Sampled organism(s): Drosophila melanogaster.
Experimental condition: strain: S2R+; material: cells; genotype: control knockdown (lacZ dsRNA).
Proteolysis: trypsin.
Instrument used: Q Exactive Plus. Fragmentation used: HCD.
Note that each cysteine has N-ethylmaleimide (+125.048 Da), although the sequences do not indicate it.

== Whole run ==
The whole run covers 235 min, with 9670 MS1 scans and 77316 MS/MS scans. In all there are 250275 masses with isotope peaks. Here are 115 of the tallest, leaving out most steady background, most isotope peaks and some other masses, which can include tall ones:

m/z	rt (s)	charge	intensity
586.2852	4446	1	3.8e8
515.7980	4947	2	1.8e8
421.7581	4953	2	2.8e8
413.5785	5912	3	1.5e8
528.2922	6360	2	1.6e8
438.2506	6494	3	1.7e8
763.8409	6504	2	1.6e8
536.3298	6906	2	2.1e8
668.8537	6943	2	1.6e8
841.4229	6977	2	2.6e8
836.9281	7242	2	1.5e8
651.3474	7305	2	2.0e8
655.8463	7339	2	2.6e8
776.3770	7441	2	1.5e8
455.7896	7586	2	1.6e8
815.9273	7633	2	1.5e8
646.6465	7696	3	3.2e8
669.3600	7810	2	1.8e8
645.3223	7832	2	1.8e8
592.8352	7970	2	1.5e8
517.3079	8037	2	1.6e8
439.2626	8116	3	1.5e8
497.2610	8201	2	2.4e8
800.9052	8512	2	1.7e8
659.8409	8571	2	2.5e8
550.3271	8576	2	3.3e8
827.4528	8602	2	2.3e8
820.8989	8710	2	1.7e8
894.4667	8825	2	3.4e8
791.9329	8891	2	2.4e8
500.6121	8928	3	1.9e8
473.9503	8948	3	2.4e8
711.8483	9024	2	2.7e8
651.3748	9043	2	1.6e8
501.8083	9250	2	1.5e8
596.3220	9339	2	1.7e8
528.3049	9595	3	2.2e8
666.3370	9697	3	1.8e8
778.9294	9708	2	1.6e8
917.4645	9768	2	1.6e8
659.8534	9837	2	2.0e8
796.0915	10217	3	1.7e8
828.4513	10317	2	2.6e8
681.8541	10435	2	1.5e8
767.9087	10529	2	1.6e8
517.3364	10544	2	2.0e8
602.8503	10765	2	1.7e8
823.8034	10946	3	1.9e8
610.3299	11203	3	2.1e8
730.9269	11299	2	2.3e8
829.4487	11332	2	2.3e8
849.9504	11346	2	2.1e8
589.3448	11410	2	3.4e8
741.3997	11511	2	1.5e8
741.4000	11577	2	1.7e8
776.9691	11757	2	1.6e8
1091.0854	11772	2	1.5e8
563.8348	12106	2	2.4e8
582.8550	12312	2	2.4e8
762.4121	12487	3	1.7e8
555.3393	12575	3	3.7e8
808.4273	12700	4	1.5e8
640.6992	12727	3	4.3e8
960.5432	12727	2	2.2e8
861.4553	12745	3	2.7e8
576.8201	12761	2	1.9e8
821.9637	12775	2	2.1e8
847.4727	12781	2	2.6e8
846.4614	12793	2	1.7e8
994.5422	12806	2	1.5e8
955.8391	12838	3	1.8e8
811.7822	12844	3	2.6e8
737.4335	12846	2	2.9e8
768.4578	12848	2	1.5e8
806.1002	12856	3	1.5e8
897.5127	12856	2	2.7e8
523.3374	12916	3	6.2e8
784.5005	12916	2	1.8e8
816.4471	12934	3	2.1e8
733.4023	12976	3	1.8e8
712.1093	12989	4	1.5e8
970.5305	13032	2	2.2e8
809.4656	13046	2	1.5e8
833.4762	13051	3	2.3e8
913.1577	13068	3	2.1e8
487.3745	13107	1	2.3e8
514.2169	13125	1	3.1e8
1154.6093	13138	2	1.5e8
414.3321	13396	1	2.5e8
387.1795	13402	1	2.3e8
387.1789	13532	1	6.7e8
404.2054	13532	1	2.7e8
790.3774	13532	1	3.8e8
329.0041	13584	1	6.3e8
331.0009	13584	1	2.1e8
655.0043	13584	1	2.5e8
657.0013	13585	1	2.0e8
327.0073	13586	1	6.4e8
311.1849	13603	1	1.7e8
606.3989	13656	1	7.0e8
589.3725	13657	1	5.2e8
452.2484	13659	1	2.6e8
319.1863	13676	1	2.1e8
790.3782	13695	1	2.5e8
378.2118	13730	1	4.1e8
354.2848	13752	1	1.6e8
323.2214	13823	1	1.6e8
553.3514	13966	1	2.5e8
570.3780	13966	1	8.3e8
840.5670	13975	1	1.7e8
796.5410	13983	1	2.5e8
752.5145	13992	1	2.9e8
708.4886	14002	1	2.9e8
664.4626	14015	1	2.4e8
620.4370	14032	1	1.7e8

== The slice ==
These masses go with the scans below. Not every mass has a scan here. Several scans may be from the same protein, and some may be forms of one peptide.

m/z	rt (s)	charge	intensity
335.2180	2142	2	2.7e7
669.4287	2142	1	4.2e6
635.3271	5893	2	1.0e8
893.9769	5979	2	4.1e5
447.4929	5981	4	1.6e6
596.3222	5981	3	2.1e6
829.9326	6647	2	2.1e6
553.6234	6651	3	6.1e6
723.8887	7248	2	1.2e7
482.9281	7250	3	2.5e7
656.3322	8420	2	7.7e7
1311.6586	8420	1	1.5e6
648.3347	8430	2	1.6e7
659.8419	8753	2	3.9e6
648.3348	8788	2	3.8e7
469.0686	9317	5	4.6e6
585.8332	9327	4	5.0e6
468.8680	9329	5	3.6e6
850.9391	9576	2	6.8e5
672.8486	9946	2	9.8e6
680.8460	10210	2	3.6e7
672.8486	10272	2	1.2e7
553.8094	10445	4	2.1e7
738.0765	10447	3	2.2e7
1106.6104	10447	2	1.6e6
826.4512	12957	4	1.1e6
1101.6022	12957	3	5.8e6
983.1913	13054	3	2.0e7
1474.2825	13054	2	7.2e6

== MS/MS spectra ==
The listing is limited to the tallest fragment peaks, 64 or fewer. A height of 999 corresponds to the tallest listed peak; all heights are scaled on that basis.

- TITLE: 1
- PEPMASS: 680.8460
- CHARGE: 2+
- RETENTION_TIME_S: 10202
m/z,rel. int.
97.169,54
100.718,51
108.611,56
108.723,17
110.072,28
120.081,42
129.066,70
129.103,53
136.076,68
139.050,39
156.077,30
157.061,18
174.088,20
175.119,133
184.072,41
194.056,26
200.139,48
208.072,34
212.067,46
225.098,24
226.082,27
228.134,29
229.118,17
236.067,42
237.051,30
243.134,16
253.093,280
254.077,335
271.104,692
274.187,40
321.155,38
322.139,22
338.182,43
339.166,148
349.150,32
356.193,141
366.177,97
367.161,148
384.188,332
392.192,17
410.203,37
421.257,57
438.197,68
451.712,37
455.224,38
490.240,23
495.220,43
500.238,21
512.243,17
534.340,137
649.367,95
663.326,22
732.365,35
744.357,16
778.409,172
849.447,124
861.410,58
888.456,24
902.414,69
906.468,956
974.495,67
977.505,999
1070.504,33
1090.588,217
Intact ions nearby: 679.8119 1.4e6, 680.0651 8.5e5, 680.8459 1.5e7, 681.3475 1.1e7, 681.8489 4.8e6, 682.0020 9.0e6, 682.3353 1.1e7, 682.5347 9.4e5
Possible identities: {"(+42.01)-NNLAGAEDLFVR": "long shot"}
From: Clathrin heavy chain (Chc, P29742), if the peptide is right
Labelled peaks:
m/z 977.51: y(9)+
m/z 906.47: y(8)+
m/z 271.10: b(2)+
m/z 254.08: b(2)-NH3+
m/z 384.19: b(3)+
m/z 253.09: b(2)-H2O+
m/z 1090.59: y(10)+
m/z 778.41: y(6)+
m/z 367.16: b(3)-NH3+
m/z 356.19: a(3)+
m/z 534.34: y(4)+
m/z 175.12: y(1)+
m/z 849.45: y(7)+
m/z 366.18: b(3)-H2O+
m/z 649.37: y(5)+
m/z 129.07: a(1)+
m/z 438.20: b(4)-NH3+
m/z 421.26: y(3)+
m/z 200.14: int NL-CO
m/z 495.22: b(5)-NH3+
m/z 120.08: F immonium
m/z 274.19: y(2)+
m/z 455.22: b(4)+
m/z 228.13: int NL
m/z 888.46: y(8)-H2O+
m/z 157.06: b(1)+
m/z 229.12: int DL
m/z 512.24: b(5)+

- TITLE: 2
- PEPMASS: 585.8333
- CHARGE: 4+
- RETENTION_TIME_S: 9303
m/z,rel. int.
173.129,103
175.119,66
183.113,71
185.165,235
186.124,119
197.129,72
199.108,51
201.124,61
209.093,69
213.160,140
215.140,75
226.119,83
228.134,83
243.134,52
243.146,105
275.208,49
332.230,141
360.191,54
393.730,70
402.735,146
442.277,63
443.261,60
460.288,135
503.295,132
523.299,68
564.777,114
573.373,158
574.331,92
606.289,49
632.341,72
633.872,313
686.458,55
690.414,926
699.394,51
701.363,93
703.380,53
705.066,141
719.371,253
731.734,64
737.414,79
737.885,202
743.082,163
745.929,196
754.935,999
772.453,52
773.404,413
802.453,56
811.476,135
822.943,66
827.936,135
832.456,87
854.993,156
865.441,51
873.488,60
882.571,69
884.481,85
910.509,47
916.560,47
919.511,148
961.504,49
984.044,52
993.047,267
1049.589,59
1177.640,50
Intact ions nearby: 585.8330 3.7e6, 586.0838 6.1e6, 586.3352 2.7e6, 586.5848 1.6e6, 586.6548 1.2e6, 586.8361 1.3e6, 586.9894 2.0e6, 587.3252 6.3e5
Possible identities: {"LNKFESLELCRPVLLQGKK": "near certain"}
From: Clathrin heavy chain (Chc, P29742)
Labelled peaks:
m/z 754.94: y(12)++
m/z 690.41: y(11)++
m/z 633.87: y(10)++
m/z 993.05: y(16)++
m/z 719.37: b(6)+
m/z 185.17: int VL-CO
m/z 745.93: y(12)-H2O++
m/z 743.08: y(18)+++
m/z 573.37: y(5)+
m/z 854.99: y(14)++
m/z 919.51: y(15)++
m/z 332.23: y(3)+
m/z 705.07: y(17)+++
m/z 213.16: int VL
m/z 811.48: y(13)++
m/z 827.94: b(13)++
m/z 460.29: y(4)+
m/z 503.30: b(4)+
m/z 186.12: int GK
m/z 243.15: b(4)-H2O++
m/z 173.13: int SL-CO
m/z 701.36: b(6)-H2O+
m/z 832.46: b(7)+
m/z 884.48: b(14)++
m/z 228.13: b(2)+
m/z 215.14: int LE-CO
m/z 632.34: b(5)+
m/z 197.13: int PV
m/z 183.11: int SL-H2O
m/z 882.57: y(8)+
m/z 442.28: y(4)-H2O+
m/z 201.12: int SL
m/z 443.26: y(4)-NH3+
m/z 686.46: y(6)+
m/z 360.19: b(6)++
m/z 243.13: int LE
m/z 984.04: y(16)-H2O++
m/z 275.21: y(2)+
m/z 961.50: b(8)+
m/z 910.51: y(15)-H2O++

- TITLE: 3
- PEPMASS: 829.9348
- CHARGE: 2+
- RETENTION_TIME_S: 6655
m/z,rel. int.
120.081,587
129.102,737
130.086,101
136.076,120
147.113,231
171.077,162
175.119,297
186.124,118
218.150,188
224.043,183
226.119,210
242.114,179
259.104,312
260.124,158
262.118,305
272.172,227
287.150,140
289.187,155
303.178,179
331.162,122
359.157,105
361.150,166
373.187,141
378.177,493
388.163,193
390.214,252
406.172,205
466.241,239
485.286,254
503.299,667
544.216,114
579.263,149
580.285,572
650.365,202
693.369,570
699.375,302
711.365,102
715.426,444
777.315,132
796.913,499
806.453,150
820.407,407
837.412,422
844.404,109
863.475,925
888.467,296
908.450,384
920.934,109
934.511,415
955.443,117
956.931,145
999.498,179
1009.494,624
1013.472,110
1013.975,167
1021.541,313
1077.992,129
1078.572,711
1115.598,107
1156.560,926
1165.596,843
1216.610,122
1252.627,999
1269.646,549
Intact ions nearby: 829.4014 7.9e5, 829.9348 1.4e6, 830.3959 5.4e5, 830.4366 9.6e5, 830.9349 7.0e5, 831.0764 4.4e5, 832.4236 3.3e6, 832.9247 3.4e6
Possible identities: {"FNKLFTAGQYAEAAK": "very likely"}
From: Clathrin heavy chain (Chc, P29742)
Labelled peaks:
m/z 1252.63: y(12)-NH3+
m/z 1156.56: y(11)+
m/z 129.10: y(1)-H2O+
m/z 503.30: b(4)+
m/z 1009.49: y(10)+
m/z 120.08: F immonium
m/z 1269.65: y(12)+
m/z 837.41: y(8)+
m/z 908.45: y(9)+
m/z 262.12: b(2)+
m/z 699.38: y(13)++
m/z 485.29: b(4)-H2O+
m/z 390.21: b(3)+
m/z 147.11: y(1)+
m/z 650.37: b(5)+
m/z 218.15: y(2)+
m/z 289.19: y(3)+
m/z 373.19: b(3)-NH3+
m/z 136.08: Y immonium
m/z 130.09: y(1)-NH3+

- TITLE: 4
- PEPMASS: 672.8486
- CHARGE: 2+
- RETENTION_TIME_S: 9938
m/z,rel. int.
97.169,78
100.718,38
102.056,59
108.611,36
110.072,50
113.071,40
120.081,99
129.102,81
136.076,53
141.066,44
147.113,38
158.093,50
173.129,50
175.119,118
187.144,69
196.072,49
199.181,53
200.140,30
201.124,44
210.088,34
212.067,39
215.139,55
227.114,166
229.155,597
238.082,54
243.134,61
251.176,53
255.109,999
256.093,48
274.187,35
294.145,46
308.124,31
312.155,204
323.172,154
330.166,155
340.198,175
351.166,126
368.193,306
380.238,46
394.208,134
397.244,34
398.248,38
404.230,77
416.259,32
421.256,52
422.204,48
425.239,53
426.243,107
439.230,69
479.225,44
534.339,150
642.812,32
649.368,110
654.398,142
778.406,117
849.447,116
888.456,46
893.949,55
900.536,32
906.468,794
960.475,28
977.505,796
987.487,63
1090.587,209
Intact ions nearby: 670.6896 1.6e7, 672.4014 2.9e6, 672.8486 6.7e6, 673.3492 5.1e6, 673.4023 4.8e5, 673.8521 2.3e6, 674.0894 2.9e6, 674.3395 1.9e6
Possible identities: {"(+26.02)-NNLAGAEDLFVR": "likely"}
From: Clathrin heavy chain (Chc, P29742), if the peptide is right
Labelled peaks:
m/z 255.11: b(2)+
m/z 977.51: y(9)+
m/z 906.47: y(8)+
m/z 368.19: b(3)+
m/z 1090.59: y(10)+
m/z 340.20: a(3)+
m/z 227.11: a(2)+
m/z 534.34: y(4)+
m/z 351.17: b(3)-NH3+
m/z 175.12: y(1)+
m/z 778.41: y(6)+
m/z 849.45: y(7)+
m/z 649.37: y(5)+
m/z 120.08: F immonium
m/z 404.23: y(3)-NH3+
m/z 439.23: b(4)+
m/z 102.06: E immonium
m/z 238.08: b(2)-NH3+
m/z 421.26: y(3)+
m/z 158.09: y(1)-NH3+
m/z 422.20: b(4)-NH3+
m/z 888.46: y(8)-H2O+
m/z 141.07: b(1)+
m/z 479.23: b(5)-NH3+
m/z 113.07: a(1)+
m/z 274.19: y(2)+
m/z 960.48: y(9)-NH3+

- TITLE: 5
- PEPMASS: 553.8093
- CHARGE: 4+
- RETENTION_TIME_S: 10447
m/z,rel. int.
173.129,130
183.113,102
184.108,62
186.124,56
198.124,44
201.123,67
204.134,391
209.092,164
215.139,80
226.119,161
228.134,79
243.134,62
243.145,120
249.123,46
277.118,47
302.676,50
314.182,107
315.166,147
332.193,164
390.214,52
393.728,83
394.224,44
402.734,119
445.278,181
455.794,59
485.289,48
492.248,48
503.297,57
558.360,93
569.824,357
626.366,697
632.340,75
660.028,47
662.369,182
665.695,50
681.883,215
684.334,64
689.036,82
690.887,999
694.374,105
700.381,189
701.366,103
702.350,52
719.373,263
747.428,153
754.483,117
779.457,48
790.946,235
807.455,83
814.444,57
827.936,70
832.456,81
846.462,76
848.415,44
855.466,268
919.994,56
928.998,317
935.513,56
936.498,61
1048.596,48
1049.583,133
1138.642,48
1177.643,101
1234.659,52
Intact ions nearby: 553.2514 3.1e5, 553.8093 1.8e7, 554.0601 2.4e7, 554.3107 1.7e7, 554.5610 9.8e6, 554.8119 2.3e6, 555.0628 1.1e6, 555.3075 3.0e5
Relative to scan 2, this peptide measures about 128.10 Da lighter. The peaks in common include scan 2's b(2)+, b(4)+, b(5)+, b(6)+, b(7)+ and b(13)++. Moved by the same mass: that scan's y(3)+ to 204.13 (y(2)+ here), y(4)+ to 332.19 (y(3)+ here), y(5)+ to 445.28 (y(4)+ here), y(6)+ to 558.36 (y(5)+ here), y(8)+ to 754.48 (y(7)+ here).
Possible identities: {"LNKFESLELCRPVLLQGK": "near certain"}
From: Clathrin heavy chain (Chc, P29742)
Labelled peaks:
m/z 690.89: y(11)++
m/z 626.37: y(10)++
m/z 204.13: y(2)+
m/z 569.82: y(9)++
m/z 929.00: y(15)++
m/z 855.47: y(14)++
m/z 719.37: b(6)+
m/z 790.95: y(13)++
m/z 681.88: y(11)-H2O++
m/z 700.38: y(17)+++
m/z 662.37: y(16)+++
m/z 445.28: y(4)+
m/z 332.19: y(3)+
m/z 747.43: y(12)++
m/z 315.17: y(3)-NH3+
m/z 173.13: int SL-CO
m/z 243.15: b(4)-H2O++
m/z 754.48: y(7)+
m/z 314.18: y(3)-H2O+
m/z 701.37: b(6)-H2O+
m/z 183.11: int SL-H2O
m/z 558.36: y(5)+
m/z 832.46: b(7)+
m/z 215.14: int LE-CO
m/z 228.13: b(2)+
m/z 846.46: y(14)-H2O++
m/z 632.34: b(5)+
m/z 827.94: b(13)++
m/z 201.12: int SL
m/z 243.13: int LE
m/z 455.79: y(8)++
m/z 503.30: b(4)+
m/z 814.44: b(7)-H2O+
m/z 186.12: y(2)-H2O+
m/z 919.99: y(15)-H2O++
m/z 702.35: b(6)-NH3+
m/z 390.21: int NKF
m/z 1138.64: y(9)+
m/z 485.29: b(4)-H2O+
m/z 492.25: int KFES
m/z 277.12: int FE
m/z 249.12: int FE-CO

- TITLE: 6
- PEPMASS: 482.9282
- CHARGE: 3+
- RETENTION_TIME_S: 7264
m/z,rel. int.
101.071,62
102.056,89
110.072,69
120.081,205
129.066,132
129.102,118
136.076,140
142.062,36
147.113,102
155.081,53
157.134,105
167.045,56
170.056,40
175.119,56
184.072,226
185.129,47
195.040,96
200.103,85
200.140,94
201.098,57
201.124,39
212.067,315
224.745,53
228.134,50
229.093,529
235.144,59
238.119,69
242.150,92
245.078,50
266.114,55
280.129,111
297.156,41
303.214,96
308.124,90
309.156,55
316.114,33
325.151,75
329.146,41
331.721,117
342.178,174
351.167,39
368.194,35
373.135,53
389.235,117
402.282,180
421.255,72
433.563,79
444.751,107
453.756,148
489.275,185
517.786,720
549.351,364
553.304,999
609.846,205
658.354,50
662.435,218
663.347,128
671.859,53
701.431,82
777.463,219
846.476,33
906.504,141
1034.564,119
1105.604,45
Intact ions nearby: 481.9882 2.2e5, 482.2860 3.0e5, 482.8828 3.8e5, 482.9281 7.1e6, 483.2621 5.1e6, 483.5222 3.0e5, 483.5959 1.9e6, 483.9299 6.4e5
Possible identities: {"NNLAGAEDLFVRK": "near certain"}
From: Clathrin heavy chain (Chc, P29742)
Labelled peaks:
m/z 553.30: y(10)++
m/z 517.79: y(9)++
m/z 229.09: b(2)+
m/z 549.35: y(4)+
m/z 212.07: b(2)-NH3+
m/z 777.46: y(6)+
m/z 662.44: y(5)+
m/z 120.08: F immonium
m/z 609.85: y(11)++
m/z 489.28: y(8)++
m/z 402.28: y(3)+
m/z 342.18: b(3)+
m/z 453.76: y(7)++
m/z 906.50: y(7)+
m/z 129.07: int AG
m/z 1034.56: y(9)+
m/z 129.10: y(1)-H2O+
m/z 331.72: y(5)++
m/z 389.24: y(6)++
m/z 444.75: y(7)-H2O++
m/z 157.13: int LA-CO
m/z 147.11: y(1)+
m/z 303.21: y(2)+
m/z 200.14: int NL-CO
m/z 242.15: int LAG
m/z 102.06: E immonium
m/z 200.10: int AGA
m/z 325.15: b(3)-NH3+
m/z 101.07: int AG-CO
m/z 201.10: a(2)+
m/z 373.14: int GAED
m/z 228.13: int NL
m/z 245.08: int ED
m/z 658.35: y(12)-NH3++
m/z 185.13: int LA
m/z 1105.60: y(10)+
m/z 329.15: int AGAE
m/z 316.11: int AED

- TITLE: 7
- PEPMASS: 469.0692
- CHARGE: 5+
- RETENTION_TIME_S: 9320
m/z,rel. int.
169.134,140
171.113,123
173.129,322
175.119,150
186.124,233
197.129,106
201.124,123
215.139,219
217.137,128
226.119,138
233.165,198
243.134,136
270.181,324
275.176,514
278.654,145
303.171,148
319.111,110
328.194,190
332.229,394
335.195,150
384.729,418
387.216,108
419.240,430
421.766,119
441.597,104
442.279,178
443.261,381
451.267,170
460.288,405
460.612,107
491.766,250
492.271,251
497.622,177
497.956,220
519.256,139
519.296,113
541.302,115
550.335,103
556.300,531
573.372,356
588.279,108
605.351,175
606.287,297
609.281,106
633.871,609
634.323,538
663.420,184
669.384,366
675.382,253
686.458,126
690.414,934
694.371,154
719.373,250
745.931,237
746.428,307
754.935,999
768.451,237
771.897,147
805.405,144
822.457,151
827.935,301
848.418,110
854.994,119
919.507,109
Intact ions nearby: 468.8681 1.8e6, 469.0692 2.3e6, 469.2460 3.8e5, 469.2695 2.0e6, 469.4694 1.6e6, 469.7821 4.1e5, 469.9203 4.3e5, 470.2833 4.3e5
Possible identities: {"LNKFESLELCRPVLLQGKK at M+1": "near certain"}
From: Clathrin heavy chain (Chc, P29742)
Labelled peaks:
m/z 754.94: y(12)++
m/z 690.41: y(11)++
m/z 633.87: y(10)++
m/z 460.29: y(4)+
m/z 332.23: y(3)+
m/z 443.26: y(4)-NH3+
m/z 573.37: y(5)+
m/z 746.43: y(12)-NH3++
m/z 827.94: b(13)++
m/z 719.37: b(6)+
m/z 745.93: y(12)-H2O++
m/z 442.28: y(4)-H2O+
m/z 519.26: int NKFE
m/z 686.46: y(6)+
m/z 854.99: y(14)++
m/z 919.51: y(15)++
m/z 460.61: y(11)+++

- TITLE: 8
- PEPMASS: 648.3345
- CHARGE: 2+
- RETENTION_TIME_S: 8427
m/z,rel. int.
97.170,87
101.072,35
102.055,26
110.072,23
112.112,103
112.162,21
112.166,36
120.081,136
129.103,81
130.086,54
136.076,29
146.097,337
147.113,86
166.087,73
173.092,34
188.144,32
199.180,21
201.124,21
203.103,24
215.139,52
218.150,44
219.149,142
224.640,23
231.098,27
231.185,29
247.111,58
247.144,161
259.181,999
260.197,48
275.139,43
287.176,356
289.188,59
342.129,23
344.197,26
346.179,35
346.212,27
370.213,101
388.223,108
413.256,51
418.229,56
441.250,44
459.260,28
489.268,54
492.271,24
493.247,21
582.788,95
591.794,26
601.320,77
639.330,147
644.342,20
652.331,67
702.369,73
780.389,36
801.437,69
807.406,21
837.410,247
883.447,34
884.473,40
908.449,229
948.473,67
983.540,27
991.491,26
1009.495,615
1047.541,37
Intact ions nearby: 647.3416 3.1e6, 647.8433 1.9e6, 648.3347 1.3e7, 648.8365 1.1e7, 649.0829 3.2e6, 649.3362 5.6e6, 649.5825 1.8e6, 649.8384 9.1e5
Possible identities: {"(+26.02)-LFTAGQYAEAAK": "toss-up"}
From: Clathrin heavy chain (Chc, P29742), if the peptide is right
Labelled peaks:
m/z 259.18: a(2)+
m/z 1009.50: y(10)+
m/z 287.18: b(2)+
m/z 837.41: y(8)+
m/z 908.45: y(9)+
m/z 639.33: p-H2O++
m/z 120.08: F immonium
m/z 388.22: b(3)+
m/z 112.11: a(1)+
m/z 370.21: b(3)-H2O+
m/z 147.11: y(1)+
m/z 129.10: y(1)-H2O+
m/z 652.33: y(6)+
m/z 289.19: y(3)+
m/z 418.23: y(4)+
m/z 130.09: y(1)-NH3+
m/z 489.27: y(5)+
m/z 218.15: y(2)+
m/z 441.25: b(4)-H2O+
m/z 780.39: y(7)+
m/z 101.07: Q immonium
m/z 173.09: int TA
m/z 136.08: Y immonium
m/z 459.26: b(4)+
m/z 991.49: y(10)-H2O+
m/z 102.06: E immonium
m/z 807.41: b(7)+
m/z 201.12: y(2)-NH3+
m/z 644.34: b(6)+

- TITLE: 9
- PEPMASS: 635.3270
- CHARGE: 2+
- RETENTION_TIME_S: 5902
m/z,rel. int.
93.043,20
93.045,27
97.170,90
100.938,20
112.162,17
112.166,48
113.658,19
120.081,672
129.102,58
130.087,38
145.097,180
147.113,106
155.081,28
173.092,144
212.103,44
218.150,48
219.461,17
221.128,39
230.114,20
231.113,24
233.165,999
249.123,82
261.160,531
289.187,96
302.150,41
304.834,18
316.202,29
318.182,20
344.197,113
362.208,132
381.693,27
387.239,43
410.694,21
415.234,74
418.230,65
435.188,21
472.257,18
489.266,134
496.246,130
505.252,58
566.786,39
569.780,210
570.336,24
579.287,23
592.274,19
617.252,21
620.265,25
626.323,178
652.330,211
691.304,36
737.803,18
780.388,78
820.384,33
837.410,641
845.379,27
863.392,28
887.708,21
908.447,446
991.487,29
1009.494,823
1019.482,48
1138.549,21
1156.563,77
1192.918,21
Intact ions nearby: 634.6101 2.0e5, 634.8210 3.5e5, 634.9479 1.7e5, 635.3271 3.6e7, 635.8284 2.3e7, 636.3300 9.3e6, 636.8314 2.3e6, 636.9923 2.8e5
Compared with scan 3, the neutral mass is about 389.22 Da lighter. Recurring here: that scan's y(1)+, y(2)+, y(3)+, y(8)+, y(9)+, y(10)+ and y(11)+.
Possible identities: {"LFTAGQYAEAAK": "near certain"}
From: Clathrin heavy chain (Chc, P29742)
Labelled peaks:
m/z 233.17: a(2)+
m/z 1009.49: y(10)+
m/z 120.08: F immonium
m/z 837.41: y(8)+
m/z 261.16: b(2)+
m/z 908.45: y(9)+
m/z 652.33: y(6)+
m/z 569.78: y(11)-H2O++
m/z 145.10: int TA-CO
m/z 626.32: p-H2O++
m/z 173.09: int TA
m/z 489.27: y(5)+
m/z 362.21: b(3)+
m/z 496.25: y(10)-H2O++
m/z 344.20: b(3)-H2O+
m/z 147.11: y(1)+
m/z 289.19: y(3)+
m/z 249.12: int FT
m/z 780.39: y(7)+
m/z 1156.56: y(11)+
m/z 415.23: b(4)-H2O+
m/z 418.23: y(4)+
m/z 129.10: y(1)-H2O+
m/z 505.25: y(10)++
m/z 218.15: y(2)+
m/z 212.10: int TAG-H2O
m/z 221.13: int FT-CO
m/z 130.09: y(1)-NH3+
m/z 820.38: y(8)-NH3+
m/z 991.49: y(10)-H2O+
m/z 155.08: int TA-H2O
m/z 381.69: y(7)-H2O++
m/z 231.11: int FT-H2O
m/z 1138.55: y(11)-H2O+
m/z 410.69: y(8)-NH3++
m/z 435.19: int YAEA
m/z 230.11: int TAG
m/z 472.26: b(5)-H2O+

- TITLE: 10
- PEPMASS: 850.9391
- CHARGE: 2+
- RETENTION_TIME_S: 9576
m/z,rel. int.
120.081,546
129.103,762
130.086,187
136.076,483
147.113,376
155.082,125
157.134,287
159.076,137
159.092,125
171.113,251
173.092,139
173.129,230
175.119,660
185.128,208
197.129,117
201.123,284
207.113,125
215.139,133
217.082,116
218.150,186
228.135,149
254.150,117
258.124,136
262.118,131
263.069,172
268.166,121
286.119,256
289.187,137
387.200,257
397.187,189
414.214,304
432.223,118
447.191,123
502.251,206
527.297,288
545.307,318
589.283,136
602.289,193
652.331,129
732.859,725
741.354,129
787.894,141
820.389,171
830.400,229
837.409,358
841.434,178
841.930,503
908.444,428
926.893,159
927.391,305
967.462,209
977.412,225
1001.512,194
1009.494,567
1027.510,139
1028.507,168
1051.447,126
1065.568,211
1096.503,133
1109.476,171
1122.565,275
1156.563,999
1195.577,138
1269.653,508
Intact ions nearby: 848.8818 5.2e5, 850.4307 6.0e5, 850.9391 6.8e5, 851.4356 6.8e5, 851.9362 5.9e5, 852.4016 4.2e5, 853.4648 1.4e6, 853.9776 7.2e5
Compared with scan 3, this peptide measures about 42.01 Da heavier. Recurring here: that scan's y(1)+, y(2)+, y(3)+, y(8)+, y(9)+, y(10)+, y(11)+ and y(12)+. Shifted by that mass: that scan's b(3)+ to 432.22, b(4)+ to 545.31.
Possible identities: {"(+42.01)-FNKLFTAGQYAEAAK": "likely", "FNK(+42.01)LFTAGQYAEAAK": "long shot"}
These differ only in where the modification sits.
From: Clathrin heavy chain (Chc, P29742)
Labelled peaks, taking the likeliest candidate:
m/z 1156.56: y(11)+
m/z 129.10: y(1)-H2O+
m/z 1009.49: y(10)+
m/z 120.08: F immonium
m/z 1269.65: y(12)+
m/z 841.93: p-H2O++
m/z 136.08: Y immonium
m/z 908.44: y(9)+
m/z 147.11: y(1)+
m/z 837.41: y(8)+
m/z 545.31: b(4)+
m/z 414.21: b(3)-H2O+
m/z 527.30: b(4)-H2O+
m/z 201.12: y(2)-NH3+
m/z 286.12: b(2)-H2O+
m/z 130.09: y(1)-NH3+
m/z 218.15: y(2)+
m/z 820.39: y(8)-NH3+
m/z 173.09: int TA
m/z 1195.58: b(10)-NH3+
m/z 289.19: y(3)+
m/z 652.33: y(6)+
m/z 155.08: int TA-H2O
m/z 432.22: b(3)+

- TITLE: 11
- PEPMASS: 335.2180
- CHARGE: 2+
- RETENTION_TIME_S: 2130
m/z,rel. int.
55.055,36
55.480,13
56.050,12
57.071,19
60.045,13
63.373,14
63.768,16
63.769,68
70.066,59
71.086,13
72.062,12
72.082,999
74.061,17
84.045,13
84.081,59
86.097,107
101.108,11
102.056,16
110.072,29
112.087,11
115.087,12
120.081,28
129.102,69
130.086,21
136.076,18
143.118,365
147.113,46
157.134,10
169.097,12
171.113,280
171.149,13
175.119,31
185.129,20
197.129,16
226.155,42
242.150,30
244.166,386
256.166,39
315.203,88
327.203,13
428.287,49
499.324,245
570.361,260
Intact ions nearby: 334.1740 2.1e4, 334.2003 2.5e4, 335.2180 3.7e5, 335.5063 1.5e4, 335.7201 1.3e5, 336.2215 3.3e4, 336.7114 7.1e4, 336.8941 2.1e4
Possible identities: {"VAALAPK": "near certain"}
From: Clathrin heavy chain (Chc, P29742)
Labelled peaks:
m/z 72.08: V immonium
m/z 244.17: y(2)+
m/z 143.12: a(2)+
m/z 171.11: b(2)+
m/z 570.36: y(6)+
m/z 499.32: y(5)+
m/z 86.10: L/I immonium
m/z 315.20: y(3)+
m/z 129.10: y(1)-H2O+
m/z 84.08: K-NH3 immonium
m/z 70.07: P immonium
m/z 428.29: y(4)+
m/z 147.11: y(1)+
m/z 226.16: y(2)-H2O+
m/z 256.17: int AAL
m/z 242.15: b(3)+
m/z 130.09: y(1)-NH3+
m/z 185.13: int AL
m/z 327.20: int AALA
m/z 169.10: int AP
m/z 101.11: K immonium
m/z 157.13: int AL-CO

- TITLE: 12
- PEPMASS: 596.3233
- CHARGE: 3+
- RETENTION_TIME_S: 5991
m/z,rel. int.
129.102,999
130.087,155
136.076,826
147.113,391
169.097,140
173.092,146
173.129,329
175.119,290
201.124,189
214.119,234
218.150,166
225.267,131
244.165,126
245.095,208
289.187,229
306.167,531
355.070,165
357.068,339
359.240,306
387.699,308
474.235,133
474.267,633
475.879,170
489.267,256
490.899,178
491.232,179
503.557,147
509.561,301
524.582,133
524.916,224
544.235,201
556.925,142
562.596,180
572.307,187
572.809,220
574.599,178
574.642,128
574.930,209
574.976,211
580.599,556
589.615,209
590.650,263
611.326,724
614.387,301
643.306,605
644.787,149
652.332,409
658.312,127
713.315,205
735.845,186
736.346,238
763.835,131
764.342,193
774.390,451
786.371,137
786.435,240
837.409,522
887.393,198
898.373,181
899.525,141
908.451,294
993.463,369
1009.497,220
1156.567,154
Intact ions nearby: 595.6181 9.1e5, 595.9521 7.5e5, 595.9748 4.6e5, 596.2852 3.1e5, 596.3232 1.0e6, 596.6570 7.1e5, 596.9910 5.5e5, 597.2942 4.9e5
Compared with scan 3, this peptide measures about 128.09 Da heavier. The peaks in common include scan 3's y(1)+, y(2)+, y(3)+, y(8)+, y(9)+, y(10)+ and y(11)+.
Possible identities: {"KFNKLFTAGQYAEAAK": "near certain"}
From: Clathrin heavy chain (Chc, P29742)
Labelled peaks:
m/z 129.10: y(1)-H2O+
m/z 136.08: Y immonium
m/z 837.41: y(8)+
m/z 652.33: y(6)+
m/z 147.11: y(1)+
m/z 908.45: y(9)+
m/z 590.65: p-NH3+++
m/z 489.27: y(5)+
m/z 289.19: y(3)+
m/z 1009.50: y(10)+
m/z 201.12: y(2)-NH3+
m/z 218.15: y(2)+
m/z 130.09: y(1)-NH3+
m/z 1156.57: y(11)+

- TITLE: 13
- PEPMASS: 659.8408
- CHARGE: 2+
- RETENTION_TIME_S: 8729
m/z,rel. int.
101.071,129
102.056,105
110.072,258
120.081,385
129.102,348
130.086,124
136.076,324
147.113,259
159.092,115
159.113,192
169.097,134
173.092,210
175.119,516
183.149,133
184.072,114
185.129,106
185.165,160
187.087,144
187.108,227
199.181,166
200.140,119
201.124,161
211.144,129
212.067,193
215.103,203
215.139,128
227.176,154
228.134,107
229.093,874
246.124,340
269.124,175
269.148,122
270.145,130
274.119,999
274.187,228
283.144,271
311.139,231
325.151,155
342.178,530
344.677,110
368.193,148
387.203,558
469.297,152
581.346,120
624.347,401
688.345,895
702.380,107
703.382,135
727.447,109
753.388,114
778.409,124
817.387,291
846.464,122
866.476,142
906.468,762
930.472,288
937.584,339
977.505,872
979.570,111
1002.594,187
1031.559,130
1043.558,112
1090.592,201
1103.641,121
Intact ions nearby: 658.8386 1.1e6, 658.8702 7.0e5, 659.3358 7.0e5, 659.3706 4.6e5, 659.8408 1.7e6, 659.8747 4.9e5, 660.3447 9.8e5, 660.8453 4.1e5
Compared with scan 6, this peptide measures about 128.10 Da lighter. Recurring here: that scan's b(2)+ and b(3)+. Shifted by that mass: scan 6's y(2)+ to 175.12 (y(1)+ here), y(3)+ to 274.19 (y(2)+ here), y(7)+ to 778.41 (y(6)+ here), y(9)+ to 906.47 (y(8)+ here), y(10)+ to 977.51 (y(9)+ here).
Possible identities: {"NNLAGAEDLFVR": "near certain"}
From: Clathrin heavy chain (Chc, P29742)
Labelled peaks:
m/z 229.09: b(2)+
m/z 977.51: y(9)+
m/z 906.47: y(8)+
m/z 342.18: b(3)+
m/z 175.12: y(1)+
m/z 120.08: F immonium
m/z 274.19: y(2)+
m/z 1090.59: y(10)+
m/z 212.07: b(2)-NH3+
m/z 325.15: b(3)-NH3+
m/z 778.41: y(6)+
m/z 102.06: E immonium

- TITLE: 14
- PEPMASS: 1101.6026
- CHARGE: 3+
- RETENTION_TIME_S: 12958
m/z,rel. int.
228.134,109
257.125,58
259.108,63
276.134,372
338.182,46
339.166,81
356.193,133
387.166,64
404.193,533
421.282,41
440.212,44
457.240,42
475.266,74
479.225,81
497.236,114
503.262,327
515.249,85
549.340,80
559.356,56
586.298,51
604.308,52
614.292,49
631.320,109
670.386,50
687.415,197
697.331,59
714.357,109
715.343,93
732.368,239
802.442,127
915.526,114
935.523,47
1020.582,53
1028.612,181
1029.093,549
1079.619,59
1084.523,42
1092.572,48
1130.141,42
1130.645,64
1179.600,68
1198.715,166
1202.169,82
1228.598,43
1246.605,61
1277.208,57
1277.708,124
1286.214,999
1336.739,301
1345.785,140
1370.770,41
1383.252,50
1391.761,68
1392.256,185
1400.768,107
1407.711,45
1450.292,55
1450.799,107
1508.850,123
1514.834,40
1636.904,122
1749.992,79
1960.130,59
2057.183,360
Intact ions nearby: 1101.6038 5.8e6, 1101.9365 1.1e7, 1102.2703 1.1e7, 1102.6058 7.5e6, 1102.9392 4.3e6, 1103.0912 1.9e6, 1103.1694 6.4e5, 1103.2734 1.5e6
Possible identities: {"FQQVQTPAGSTTPPLLQYFGILLDQGKLNK": "near certain"}
From: Clathrin heavy chain (Chc, P29742)
Labelled peaks:
m/z 1286.21: y(24)++
m/z 1029.09: y(18)++
m/z 404.19: b(3)+
m/z 276.13: b(2)+
m/z 2057.18: y(18)+
m/z 503.26: b(4)+
m/z 1336.74: y(25)++
m/z 732.37: b(6)+
m/z 687.42: y(6)+
m/z 1392.26: y(26)-NH3++
m/z 1028.61: y(9)+
m/z 1198.72: y(11)+
m/z 1345.79: y(12)+
m/z 356.19: int QQV
m/z 802.44: y(7)+
m/z 1277.71: y(24)-NH3++
m/z 1508.85: y(13)+
m/z 1636.90: y(14)+
m/z 915.53: y(8)+
m/z 714.36: b(6)-H2O+
m/z 228.13: int QV
m/z 631.32: b(5)+
m/z 1400.77: y(26)++
m/z 1450.80: y(27)++ iso1
m/z 715.34: b(6)-NH3+
m/z 515.25: int PAGSTT
m/z 1202.17: y(22)++
m/z 549.34: int PPLLQ
m/z 1749.99: y(15)+
m/z 475.27: a(4)+
m/z 1391.76: y(26)-H2O++
m/z 387.17: b(3)-NH3+
m/z 1130.65: y(20)++ iso1
m/z 259.11: b(2)-NH3+
m/z 1246.61: b(12)+
m/z 1960.13: y(17)+
m/z 1079.62: y(19)++
m/z 257.13: int QQ
m/z 1277.21: y(24)-H2O++
m/z 559.36: y(5)+
m/z 1450.29: y(27)++
m/z 1020.58: y(18)-NH3++
m/z 670.39: y(6)-NH3+
m/z 614.29: b(5)-NH3+
m/z 1228.60: b(12)-H2O+
m/z 457.24: int QVQT
m/z 1130.14: y(20)++
m/z 421.28: int PPLL

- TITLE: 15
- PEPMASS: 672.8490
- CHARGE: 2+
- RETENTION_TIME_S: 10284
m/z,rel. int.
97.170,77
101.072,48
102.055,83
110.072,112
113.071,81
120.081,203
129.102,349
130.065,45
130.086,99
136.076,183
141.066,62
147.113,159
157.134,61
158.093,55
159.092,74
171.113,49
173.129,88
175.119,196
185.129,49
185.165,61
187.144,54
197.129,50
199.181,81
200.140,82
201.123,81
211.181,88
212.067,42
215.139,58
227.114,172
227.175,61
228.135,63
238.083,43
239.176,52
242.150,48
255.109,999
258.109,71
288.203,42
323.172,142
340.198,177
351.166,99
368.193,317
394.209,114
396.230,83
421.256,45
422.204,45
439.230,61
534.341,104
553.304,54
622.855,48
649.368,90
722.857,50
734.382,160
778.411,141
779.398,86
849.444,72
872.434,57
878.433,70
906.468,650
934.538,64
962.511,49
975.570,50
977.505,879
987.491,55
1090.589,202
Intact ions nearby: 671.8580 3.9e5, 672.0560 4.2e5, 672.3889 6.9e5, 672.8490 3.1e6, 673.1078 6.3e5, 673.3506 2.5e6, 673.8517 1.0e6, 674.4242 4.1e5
Against scan 13, this peptide measures about 26.02 Da heavier. The peaks in common include scan 13's y(1)+, y(6)+, y(8)+, y(9)+ and y(10)+. Moved by the same mass: scan 13's b(2)+ to 255.11, b(3)+ to 368.19.
Possible identities: {"(+26.02)-NNLAGAEDLFVR": "likely"}
From: Clathrin heavy chain (Chc, P29742), if the peptide is right
Labelled peaks:
m/z 255.11: b(2)+
m/z 977.51: y(9)+
m/z 906.47: y(8)+
m/z 368.19: b(3)+
m/z 120.08: F immonium
m/z 1090.59: y(10)+
m/z 175.12: y(1)+
m/z 340.20: a(3)+
m/z 227.11: a(2)+
m/z 778.41: y(6)+
m/z 534.34: y(4)+
m/z 351.17: b(3)-NH3+
m/z 649.37: y(5)+
m/z 102.06: E immonium
m/z 200.14: int NL-CO
m/z 113.07: a(1)+
m/z 849.44: y(7)+
m/z 258.11: int GAE
m/z 228.14: int NL
m/z 141.07: b(1)+
m/z 157.13: int LA-CO
m/z 439.23: b(4)+
m/z 158.09: y(1)-NH3+
m/z 185.13: int LA
m/z 242.15: int LAG
m/z 422.20: b(4)-NH3+
m/z 421.26: y(3)+
m/z 238.08: b(2)-NH3+

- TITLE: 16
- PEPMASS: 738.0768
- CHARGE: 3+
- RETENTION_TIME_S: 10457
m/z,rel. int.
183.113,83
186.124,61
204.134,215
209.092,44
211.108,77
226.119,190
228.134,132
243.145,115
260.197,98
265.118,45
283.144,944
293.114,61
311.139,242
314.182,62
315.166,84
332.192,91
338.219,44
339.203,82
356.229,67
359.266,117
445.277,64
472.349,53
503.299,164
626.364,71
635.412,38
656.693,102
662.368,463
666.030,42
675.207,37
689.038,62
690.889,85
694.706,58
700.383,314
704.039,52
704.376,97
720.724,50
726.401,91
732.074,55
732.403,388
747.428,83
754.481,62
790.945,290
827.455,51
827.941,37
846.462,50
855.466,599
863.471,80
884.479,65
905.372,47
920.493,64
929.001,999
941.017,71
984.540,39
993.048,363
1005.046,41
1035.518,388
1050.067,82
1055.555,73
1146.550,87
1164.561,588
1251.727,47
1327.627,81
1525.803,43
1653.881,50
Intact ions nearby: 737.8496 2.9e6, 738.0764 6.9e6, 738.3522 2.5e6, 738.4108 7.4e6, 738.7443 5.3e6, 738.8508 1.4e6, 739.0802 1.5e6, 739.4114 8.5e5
Same neutral mass as scan 5, at another charge and at about the same time. The peaks in common include scan 5's y(10)++, y(11)++, y(12)++, y(13)++, y(14)++, y(15)++, y(16)+++ and y(17)+++.
Possible identities: {"LNKFESLELCRPVLLQGK": "near certain"}
From: Clathrin heavy chain (Chc, P29742)
Labelled peaks:
m/z 929.00: y(15)++
m/z 855.47: y(14)++
m/z 662.37: y(16)+++
m/z 732.40: p-NH3+++
m/z 993.05: y(16)++
m/z 700.38: y(17)+++
m/z 790.95: y(13)++
m/z 204.13: y(2)+
m/z 503.30: b(4)+
m/z 228.13: b(2)+
m/z 243.15: b(4)-H2O++
m/z 332.19: y(3)+
m/z 690.89: y(11)++
m/z 315.17: y(3)-NH3+
m/z 747.43: y(12)++
m/z 1050.07: y(17)++
m/z 339.20: b(3)-NH3+
m/z 211.11: b(2)-NH3+
m/z 941.02: b(15)++
m/z 626.36: y(10)++
m/z 356.23: b(3)+
m/z 884.48: b(14)++
m/z 920.49: y(15)-NH3++
m/z 445.28: y(4)+
m/z 754.48: y(7)+
m/z 314.18: y(3)-H2O+
m/z 186.12: y(2)-H2O+
m/z 732.07: p-H2O+++
m/z 846.46: y(14)-H2O++
m/z 1251.73: y(10)+
m/z 338.22: b(3)-H2O+
m/z 1005.05: b(16)++
m/z 984.54: y(16)-NH3++
m/z 827.94: b(13)++

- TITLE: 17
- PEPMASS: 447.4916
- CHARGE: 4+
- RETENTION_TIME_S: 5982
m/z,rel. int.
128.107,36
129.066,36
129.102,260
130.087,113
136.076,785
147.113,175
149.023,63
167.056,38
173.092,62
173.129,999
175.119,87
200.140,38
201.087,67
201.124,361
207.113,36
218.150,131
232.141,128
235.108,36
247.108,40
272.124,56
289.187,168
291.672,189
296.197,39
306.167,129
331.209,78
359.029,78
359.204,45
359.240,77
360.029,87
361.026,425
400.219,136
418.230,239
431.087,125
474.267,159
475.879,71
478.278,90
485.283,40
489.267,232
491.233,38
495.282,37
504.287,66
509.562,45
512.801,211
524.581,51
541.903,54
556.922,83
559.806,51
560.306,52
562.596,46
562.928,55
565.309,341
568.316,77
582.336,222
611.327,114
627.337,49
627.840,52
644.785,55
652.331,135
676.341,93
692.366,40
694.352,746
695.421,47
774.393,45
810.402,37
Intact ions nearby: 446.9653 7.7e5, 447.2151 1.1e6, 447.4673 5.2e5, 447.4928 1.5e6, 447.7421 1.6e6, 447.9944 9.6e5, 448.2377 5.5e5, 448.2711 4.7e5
The same neutral mass as scan 12, at another charge and at about the same time. Recurring here: scan 12's y(1)+, y(2)+, y(3)+, y(5)+ and y(6)+.
Possible identities: {"KFNKLFTAGQYAEAAK": "very likely"}
From: Clathrin heavy chain (Chc, P29742)
Labelled peaks:
m/z 136.08: Y immonium
m/z 201.12: y(2)-NH3+
m/z 129.10: y(1)-H2O+
m/z 418.23: y(4)+
m/z 489.27: y(5)+
m/z 147.11: y(1)+
m/z 289.19: y(3)+
m/z 400.22: y(4)-H2O+
m/z 652.33: y(6)+
m/z 218.15: y(2)+
m/z 130.09: y(1)-NH3+
m/z 568.32: b(10)++
m/z 504.29: b(9)++
m/z 272.12: int AEA
m/z 560.31: b(10)-NH3++ iso1
m/z 559.81: b(10)-NH3++
m/z 200.14: y(2)-H2O+
m/z 495.28: b(9)-H2O++

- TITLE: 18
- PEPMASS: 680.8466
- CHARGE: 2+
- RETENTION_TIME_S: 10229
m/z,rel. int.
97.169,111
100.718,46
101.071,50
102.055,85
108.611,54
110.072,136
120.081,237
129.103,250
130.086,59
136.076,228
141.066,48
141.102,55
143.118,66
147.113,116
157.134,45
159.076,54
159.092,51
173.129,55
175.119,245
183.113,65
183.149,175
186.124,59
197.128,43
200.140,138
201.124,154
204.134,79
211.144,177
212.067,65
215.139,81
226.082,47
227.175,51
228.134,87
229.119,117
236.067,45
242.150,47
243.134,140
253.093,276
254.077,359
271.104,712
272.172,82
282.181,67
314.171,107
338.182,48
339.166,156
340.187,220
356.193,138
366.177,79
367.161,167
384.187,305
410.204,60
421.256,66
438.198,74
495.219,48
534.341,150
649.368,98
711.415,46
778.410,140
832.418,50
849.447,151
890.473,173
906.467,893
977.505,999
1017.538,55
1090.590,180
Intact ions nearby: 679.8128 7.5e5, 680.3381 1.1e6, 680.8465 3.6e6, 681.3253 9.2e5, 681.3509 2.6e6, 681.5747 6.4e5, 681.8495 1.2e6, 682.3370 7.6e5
Possible identities: none found

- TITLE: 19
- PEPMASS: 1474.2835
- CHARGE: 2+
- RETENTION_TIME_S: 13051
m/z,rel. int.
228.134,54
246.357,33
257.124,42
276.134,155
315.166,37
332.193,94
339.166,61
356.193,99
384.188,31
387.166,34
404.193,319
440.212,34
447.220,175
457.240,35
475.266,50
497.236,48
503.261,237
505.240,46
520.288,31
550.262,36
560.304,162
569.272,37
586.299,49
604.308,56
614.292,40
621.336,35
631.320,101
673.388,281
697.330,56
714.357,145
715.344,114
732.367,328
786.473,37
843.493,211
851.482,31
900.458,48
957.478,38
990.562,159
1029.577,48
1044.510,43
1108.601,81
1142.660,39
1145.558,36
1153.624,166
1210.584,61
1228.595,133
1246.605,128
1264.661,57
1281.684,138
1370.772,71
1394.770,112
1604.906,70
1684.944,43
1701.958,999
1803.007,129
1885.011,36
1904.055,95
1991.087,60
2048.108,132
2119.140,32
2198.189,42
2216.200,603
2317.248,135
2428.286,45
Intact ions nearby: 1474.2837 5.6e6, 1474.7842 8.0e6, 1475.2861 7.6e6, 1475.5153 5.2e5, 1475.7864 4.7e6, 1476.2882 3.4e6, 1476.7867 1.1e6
Compared with scan 14, this peptide measures about 355.23 Da lighter. The peaks in common include scan 14's b(2)+, b(3)+, b(4)+, b(5)+, b(6)+ and b(12)+. Moved by the same mass: that scan's y(7)+ to 447.22 (y(4)+ here), y(8)+ to 560.30 (y(5)+ here), y(9)+ to 673.39 (y(6)+ here), y(11)+ to 843.49 (y(8)+ here), y(12)+ to 990.56 (y(9)+ here).
Possible identities: {"FQQVQTPAGSTTPPLLQYFGILLDQGK": "near certain"}
From: Clathrin heavy chain (Chc, P29742)
Labelled peaks:
m/z 1701.96: y(15)+
m/z 2216.20: y(21)+
m/z 732.37: b(6)+
m/z 404.19: b(3)+
m/z 673.39: y(6)+
m/z 503.26: b(4)+
m/z 843.49: y(8)+
m/z 447.22: y(4)+
m/z 1153.62: y(10)+
m/z 560.30: y(5)+
m/z 990.56: y(9)+
m/z 276.13: b(2)+
m/z 714.36: b(6)-H2O+
m/z 1281.68: y(11)+
m/z 2317.25: y(22)+
m/z 1228.60: b(12)-H2O+
m/z 2048.11: y(19)+
m/z 1803.01: y(16)+
m/z 1246.61: b(12)+
m/z 715.34: b(6)-NH3+
m/z 1394.77: y(12)+
m/z 631.32: b(5)+
m/z 356.19: int QQV
m/z 1904.06: y(17)+
m/z 332.19: y(3)+
m/z 1108.60: y(21)++
m/z 1604.91: y(14)+
m/z 1991.09: y(18)+
m/z 1264.66: y(11)-NH3+
m/z 228.13: int QV
m/z 475.27: a(4)+
m/z 900.46: b(8)+
m/z 2428.29: y(23)-NH3+
m/z 1684.94: y(15)-NH3+
m/z 1044.51: b(10)+
m/z 257.12: int QQ
m/z 2198.19: y(21)-H2O+
m/z 614.29: b(5)-NH3+
m/z 957.48: b(9)+
m/z 786.47: y(7)+
m/z 315.17: y(3)-NH3+
m/z 1145.56: b(11)+
m/z 457.24: int QVQT
m/z 387.17: b(3)-NH3+
m/z 2119.14: y(20)+
m/z 851.48: y(15)++

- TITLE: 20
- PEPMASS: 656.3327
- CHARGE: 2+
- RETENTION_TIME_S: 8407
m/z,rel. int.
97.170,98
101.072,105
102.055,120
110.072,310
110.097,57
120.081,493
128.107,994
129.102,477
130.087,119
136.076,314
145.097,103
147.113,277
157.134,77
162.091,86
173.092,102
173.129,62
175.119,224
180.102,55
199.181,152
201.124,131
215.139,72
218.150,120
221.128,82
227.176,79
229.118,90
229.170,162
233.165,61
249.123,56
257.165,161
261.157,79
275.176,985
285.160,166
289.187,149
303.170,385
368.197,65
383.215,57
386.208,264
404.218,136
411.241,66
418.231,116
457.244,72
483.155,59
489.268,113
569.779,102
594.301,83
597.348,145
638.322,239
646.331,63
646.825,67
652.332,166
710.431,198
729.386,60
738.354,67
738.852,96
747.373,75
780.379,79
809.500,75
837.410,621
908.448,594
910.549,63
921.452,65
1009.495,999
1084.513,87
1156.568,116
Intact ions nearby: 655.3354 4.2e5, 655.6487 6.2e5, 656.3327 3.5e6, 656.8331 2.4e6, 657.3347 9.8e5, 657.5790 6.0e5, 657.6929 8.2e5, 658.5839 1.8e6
Relative to scan 9, this peptide measures about 42.01 Da heavier. Shared peaks include scan 9's y(3)+, y(4)+, y(5)+, y(6)+, y(8)+, y(9)+, y(10)+ and y(11)+. Shifted by that mass: scan 9's b(2)+ to 303.17, b(3)+ to 404.22.
Possible identities: {"(+42.01)-LFTAGQYAEAAK": "very likely"}
From: Clathrin heavy chain (Chc, P29742)
Labelled peaks:
m/z 1009.50: y(10)+
m/z 128.11: a(1)+
m/z 275.18: a(2)+
m/z 837.41: y(8)+
m/z 908.45: y(9)+
m/z 120.08: F immonium
m/z 129.10: y(1)-H2O+
m/z 303.17: b(2)+
m/z 136.08: Y immonium
m/z 147.11: y(1)+
m/z 386.21: b(3)-H2O+
m/z 652.33: y(6)+
m/z 285.16: b(2)-H2O+
m/z 289.19: y(3)+
m/z 404.22: b(3)+
m/z 201.12: y(2)-NH3+
m/z 102.06: E immonium
m/z 218.15: y(2)+
m/z 130.09: y(1)-NH3+
m/z 1156.57: y(11)+
m/z 418.23: y(4)+
m/z 489.27: y(5)+
m/z 101.07: Q immonium
m/z 145.10: int TA-CO
m/z 569.78: y(11)-H2O++
m/z 173.09: int TA
m/z 221.13: int FT-CO
m/z 457.24: b(4)-H2O+
m/z 249.12: int FT

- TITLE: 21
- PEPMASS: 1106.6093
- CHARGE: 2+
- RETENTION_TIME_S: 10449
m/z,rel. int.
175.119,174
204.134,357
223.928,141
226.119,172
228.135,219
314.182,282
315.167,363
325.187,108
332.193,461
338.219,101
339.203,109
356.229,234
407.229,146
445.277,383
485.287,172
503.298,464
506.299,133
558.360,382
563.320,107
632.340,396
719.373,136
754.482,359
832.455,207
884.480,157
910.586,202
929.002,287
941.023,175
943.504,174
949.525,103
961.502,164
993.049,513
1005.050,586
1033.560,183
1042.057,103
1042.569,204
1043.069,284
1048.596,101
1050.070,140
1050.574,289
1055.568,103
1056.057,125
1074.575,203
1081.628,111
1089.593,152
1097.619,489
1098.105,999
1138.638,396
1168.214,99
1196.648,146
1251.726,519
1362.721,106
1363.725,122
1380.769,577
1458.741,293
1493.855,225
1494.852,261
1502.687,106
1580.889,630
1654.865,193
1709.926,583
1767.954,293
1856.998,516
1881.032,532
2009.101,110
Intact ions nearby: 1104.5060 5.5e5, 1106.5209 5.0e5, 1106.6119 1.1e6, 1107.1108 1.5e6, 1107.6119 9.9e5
The same neutral mass as scan 5, at another charge and at about the same time. Recurring here: scan 5's b(7)+, y(2)+, y(3)+, y(4)+, y(5)+, y(7)+, y(9)+ and y(15)++.
Possible identities: {"LNKFESLELCRPVLLQGK": "near certain"}
From: Clathrin heavy chain (Chc, P29742)
Labelled peaks:
m/z 1098.11: p-NH3++
m/z 1580.89: y(13)+
m/z 1005.05: b(16)++
m/z 1709.93: y(14)+
m/z 1380.77: y(11)+
m/z 1881.03: b(15)+
m/z 1251.73: y(10)+
m/z 1857.00: y(15)+
m/z 993.05: y(16)++
m/z 503.30: b(4)+
m/z 332.19: y(3)+
m/z 632.34: b(5)+
m/z 1138.64: y(9)+
m/z 445.28: y(4)+
m/z 558.36: y(5)+
m/z 315.17: y(3)-NH3+
m/z 754.48: y(7)+
m/z 204.13: y(2)+
m/z 1458.74: b(11)+
m/z 1767.95: b(14)+
m/z 1050.57: y(17)++ iso1
m/z 929.00: y(15)++
m/z 314.18: y(3)-H2O+
m/z 1494.85: y(12)+ iso1
m/z 356.23: b(3)+
m/z 1493.86: y(12)+
m/z 228.14: b(2)+
m/z 832.46: b(7)+
m/z 1074.58: b(9)+
m/z 910.59: y(8)+
m/z 1654.87: b(13)+
m/z 1033.56: b(17)++
m/z 941.02: b(15)++
m/z 485.29: b(4)-H2O+
m/z 961.50: b(8)+
m/z 884.48: b(14)++
m/z 1050.07: y(17)++
m/z 719.37: b(6)+
m/z 2009.10: b(16)+
m/z 339.20: b(3)-NH3+
m/z 338.22: b(3)-H2O+

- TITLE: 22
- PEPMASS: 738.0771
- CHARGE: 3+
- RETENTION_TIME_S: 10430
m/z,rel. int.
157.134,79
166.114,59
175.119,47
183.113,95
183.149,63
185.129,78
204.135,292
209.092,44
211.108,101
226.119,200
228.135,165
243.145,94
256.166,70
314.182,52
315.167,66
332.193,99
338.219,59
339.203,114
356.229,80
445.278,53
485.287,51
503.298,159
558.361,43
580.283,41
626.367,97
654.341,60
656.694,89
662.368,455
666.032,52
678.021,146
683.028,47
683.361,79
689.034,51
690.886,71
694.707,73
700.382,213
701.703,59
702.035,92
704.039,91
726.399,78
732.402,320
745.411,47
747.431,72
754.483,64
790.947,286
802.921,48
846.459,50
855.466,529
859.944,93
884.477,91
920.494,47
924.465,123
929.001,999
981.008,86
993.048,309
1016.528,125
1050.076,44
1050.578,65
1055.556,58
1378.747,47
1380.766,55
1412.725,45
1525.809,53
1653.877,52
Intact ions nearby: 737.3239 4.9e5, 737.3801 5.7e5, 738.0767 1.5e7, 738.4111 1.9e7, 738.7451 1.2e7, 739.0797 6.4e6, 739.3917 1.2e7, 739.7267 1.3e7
The same precursor as scan 16 and at about the same time. The peaks in common include that scan's y(12)++, y(13)++, y(14)++, y(15)++, y(16)++, y(16)+++, y(17)++ and y(17)+++.
Possible identities: {"LNKFESLELCRPVLLQGK": "near certain"}
From: Clathrin heavy chain (Chc, P29742)
Labelled peaks:
m/z 929.00: y(15)++
m/z 855.47: y(14)++
m/z 662.37: y(16)+++
m/z 732.40: p-NH3+++
m/z 993.05: y(16)++
m/z 204.14: y(2)+
m/z 790.95: y(13)++
m/z 700.38: y(17)+++
m/z 228.14: b(2)+
m/z 503.30: b(4)+
m/z 339.20: b(3)-NH3+
m/z 211.11: b(2)-NH3+
m/z 332.19: y(3)+
m/z 626.37: y(10)++
m/z 243.15: b(4)-H2O++
m/z 884.48: b(14)++
m/z 356.23: b(3)+
m/z 747.43: y(12)++
m/z 690.89: y(11)++
m/z 315.17: y(3)-NH3+
m/z 1050.58: y(17)++ iso1
m/z 754.48: y(7)+
m/z 338.22: b(3)-H2O+
m/z 1380.77: y(11)+
m/z 445.28: y(4)+
m/z 314.18: y(3)-H2O+
m/z 485.29: b(4)-H2O+
m/z 846.46: y(14)-H2O++
m/z 920.49: y(15)-NH3++
m/z 1050.08: y(17)++
m/z 558.36: y(5)+

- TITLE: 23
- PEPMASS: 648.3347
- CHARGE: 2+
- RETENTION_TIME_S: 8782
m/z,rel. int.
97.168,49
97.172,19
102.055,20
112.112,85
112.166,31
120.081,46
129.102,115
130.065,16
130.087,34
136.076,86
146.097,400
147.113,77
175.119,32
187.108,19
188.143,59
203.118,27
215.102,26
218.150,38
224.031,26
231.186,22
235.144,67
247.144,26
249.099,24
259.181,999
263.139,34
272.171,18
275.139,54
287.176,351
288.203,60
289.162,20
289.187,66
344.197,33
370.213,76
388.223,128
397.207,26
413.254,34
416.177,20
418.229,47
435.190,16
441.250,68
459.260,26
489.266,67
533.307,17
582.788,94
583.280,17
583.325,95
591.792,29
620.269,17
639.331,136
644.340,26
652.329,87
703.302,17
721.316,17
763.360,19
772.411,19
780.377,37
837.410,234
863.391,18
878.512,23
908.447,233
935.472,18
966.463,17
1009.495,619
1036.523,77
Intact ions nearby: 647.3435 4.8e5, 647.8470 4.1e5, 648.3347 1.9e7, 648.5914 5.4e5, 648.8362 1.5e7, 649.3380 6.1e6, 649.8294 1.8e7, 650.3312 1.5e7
Compared with scan 9, this peptide measures about 26.02 Da heavier. The peaks in common include that scan's y(2)+, y(3)+, y(4)+, y(5)+, y(6)+, y(8)+, y(9)+ and y(10)+. Moved by the same mass: that scan's b(2)+ to 287.18, b(3)+ to 388.22.
Possible identities: {"(+26.02)-LFTAGQYAEAAK": "likely"}
From: Clathrin heavy chain (Chc, P29742), if the peptide is right
Labelled peaks:
m/z 259.18: a(2)+
m/z 1009.50: y(10)+
m/z 287.18: b(2)+
m/z 837.41: y(8)+
m/z 908.45: y(9)+
m/z 639.33: p-H2O++
m/z 388.22: b(3)+
m/z 129.10: y(1)-H2O+
m/z 652.33: y(6)+
m/z 136.08: Y immonium
m/z 112.11: a(1)+
m/z 147.11: y(1)+
m/z 370.21: b(3)-H2O+
m/z 441.25: b(4)-H2O+
m/z 489.27: y(5)+
m/z 289.19: y(3)+
m/z 418.23: y(4)+
m/z 120.08: F immonium
m/z 218.15: y(2)+
m/z 130.09: y(1)-NH3+
m/z 644.34: b(6)+
m/z 459.26: b(4)+
m/z 102.06: E immonium
m/z 763.36: y(7)-NH3+
m/z 435.19: int YAEA

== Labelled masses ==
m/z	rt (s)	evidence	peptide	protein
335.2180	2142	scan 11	VAALAPK	Chc
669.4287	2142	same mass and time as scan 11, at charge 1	VAALAPK	Chc
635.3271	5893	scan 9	LFTAGQYAEAAK	Chc
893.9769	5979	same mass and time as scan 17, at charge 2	KFNKLFTAGQYAEAAK	Chc
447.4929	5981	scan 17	KFNKLFTAGQYAEAAK	Chc
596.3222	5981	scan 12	KFNKLFTAGQYAEAAK	Chc
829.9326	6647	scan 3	FNKLFTAGQYAEAAK	Chc
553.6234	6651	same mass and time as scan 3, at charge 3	FNKLFTAGQYAEAAK	Chc
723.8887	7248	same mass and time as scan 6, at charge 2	NNLAGAEDLFVRK	Chc
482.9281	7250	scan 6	NNLAGAEDLFVRK	Chc
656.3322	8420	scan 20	(+42.01)-LFTAGQYAEAAK	Chc
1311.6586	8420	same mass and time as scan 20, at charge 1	(+42.01)-LFTAGQYAEAAK	Chc
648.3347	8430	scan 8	(+26.02)-LFTAGQYAEAAK (only a guess)	Chc, if the peptide is right
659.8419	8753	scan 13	NNLAGAEDLFVR	Chc
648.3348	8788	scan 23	(+26.02)-LFTAGQYAEAAK (uncertain)	Chc, if the peptide is right
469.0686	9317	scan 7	LNKFESLELCRPVLLQGKK at M+1	Chc
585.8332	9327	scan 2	LNKFESLELCRPVLLQGKK	Chc
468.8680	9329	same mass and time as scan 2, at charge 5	LNKFESLELCRPVLLQGKK	Chc
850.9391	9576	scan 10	(+42.01)-FNKLFTAGQYAEAAK (site uncertain)	Chc
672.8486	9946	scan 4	(+26.02)-NNLAGAEDLFVR (uncertain)	Chc, if the peptide is right
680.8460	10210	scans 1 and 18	(+42.01)-NNLAGAEDLFVR (only a guess)	Chc, if the peptide is right
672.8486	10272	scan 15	(+26.02)-NNLAGAEDLFVR (uncertain)	Chc, if the peptide is right
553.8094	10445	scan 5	LNKFESLELCRPVLLQGK	Chc
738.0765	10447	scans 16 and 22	LNKFESLELCRPVLLQGK	Chc
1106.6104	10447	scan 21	LNKFESLELCRPVLLQGK	Chc
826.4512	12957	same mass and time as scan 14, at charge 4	FQQVQTPAGSTTPPLLQYFGILLDQGKLNK	Chc
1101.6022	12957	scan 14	FQQVQTPAGSTTPPLLQYFGILLDQGKLNK	Chc
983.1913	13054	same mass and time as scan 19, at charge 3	FQQVQTPAGSTTPPLLQYFGILLDQGK	Chc
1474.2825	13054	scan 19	FQQVQTPAGSTTPPLLQYFGILLDQGK	Chc

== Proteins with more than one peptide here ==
- Scans 2, 3, 5, 6, 7, 9, 10, 11, 12, 13, 14, 16, 17, 19, 20, 21 and 22: 10 peptides of Clathrin heavy chain (Chc, P29742). These scans cover residues 355-389 and 401-446 of its 1678 residues. Scans 1, 4, 8, 15 and 23 may belong here too.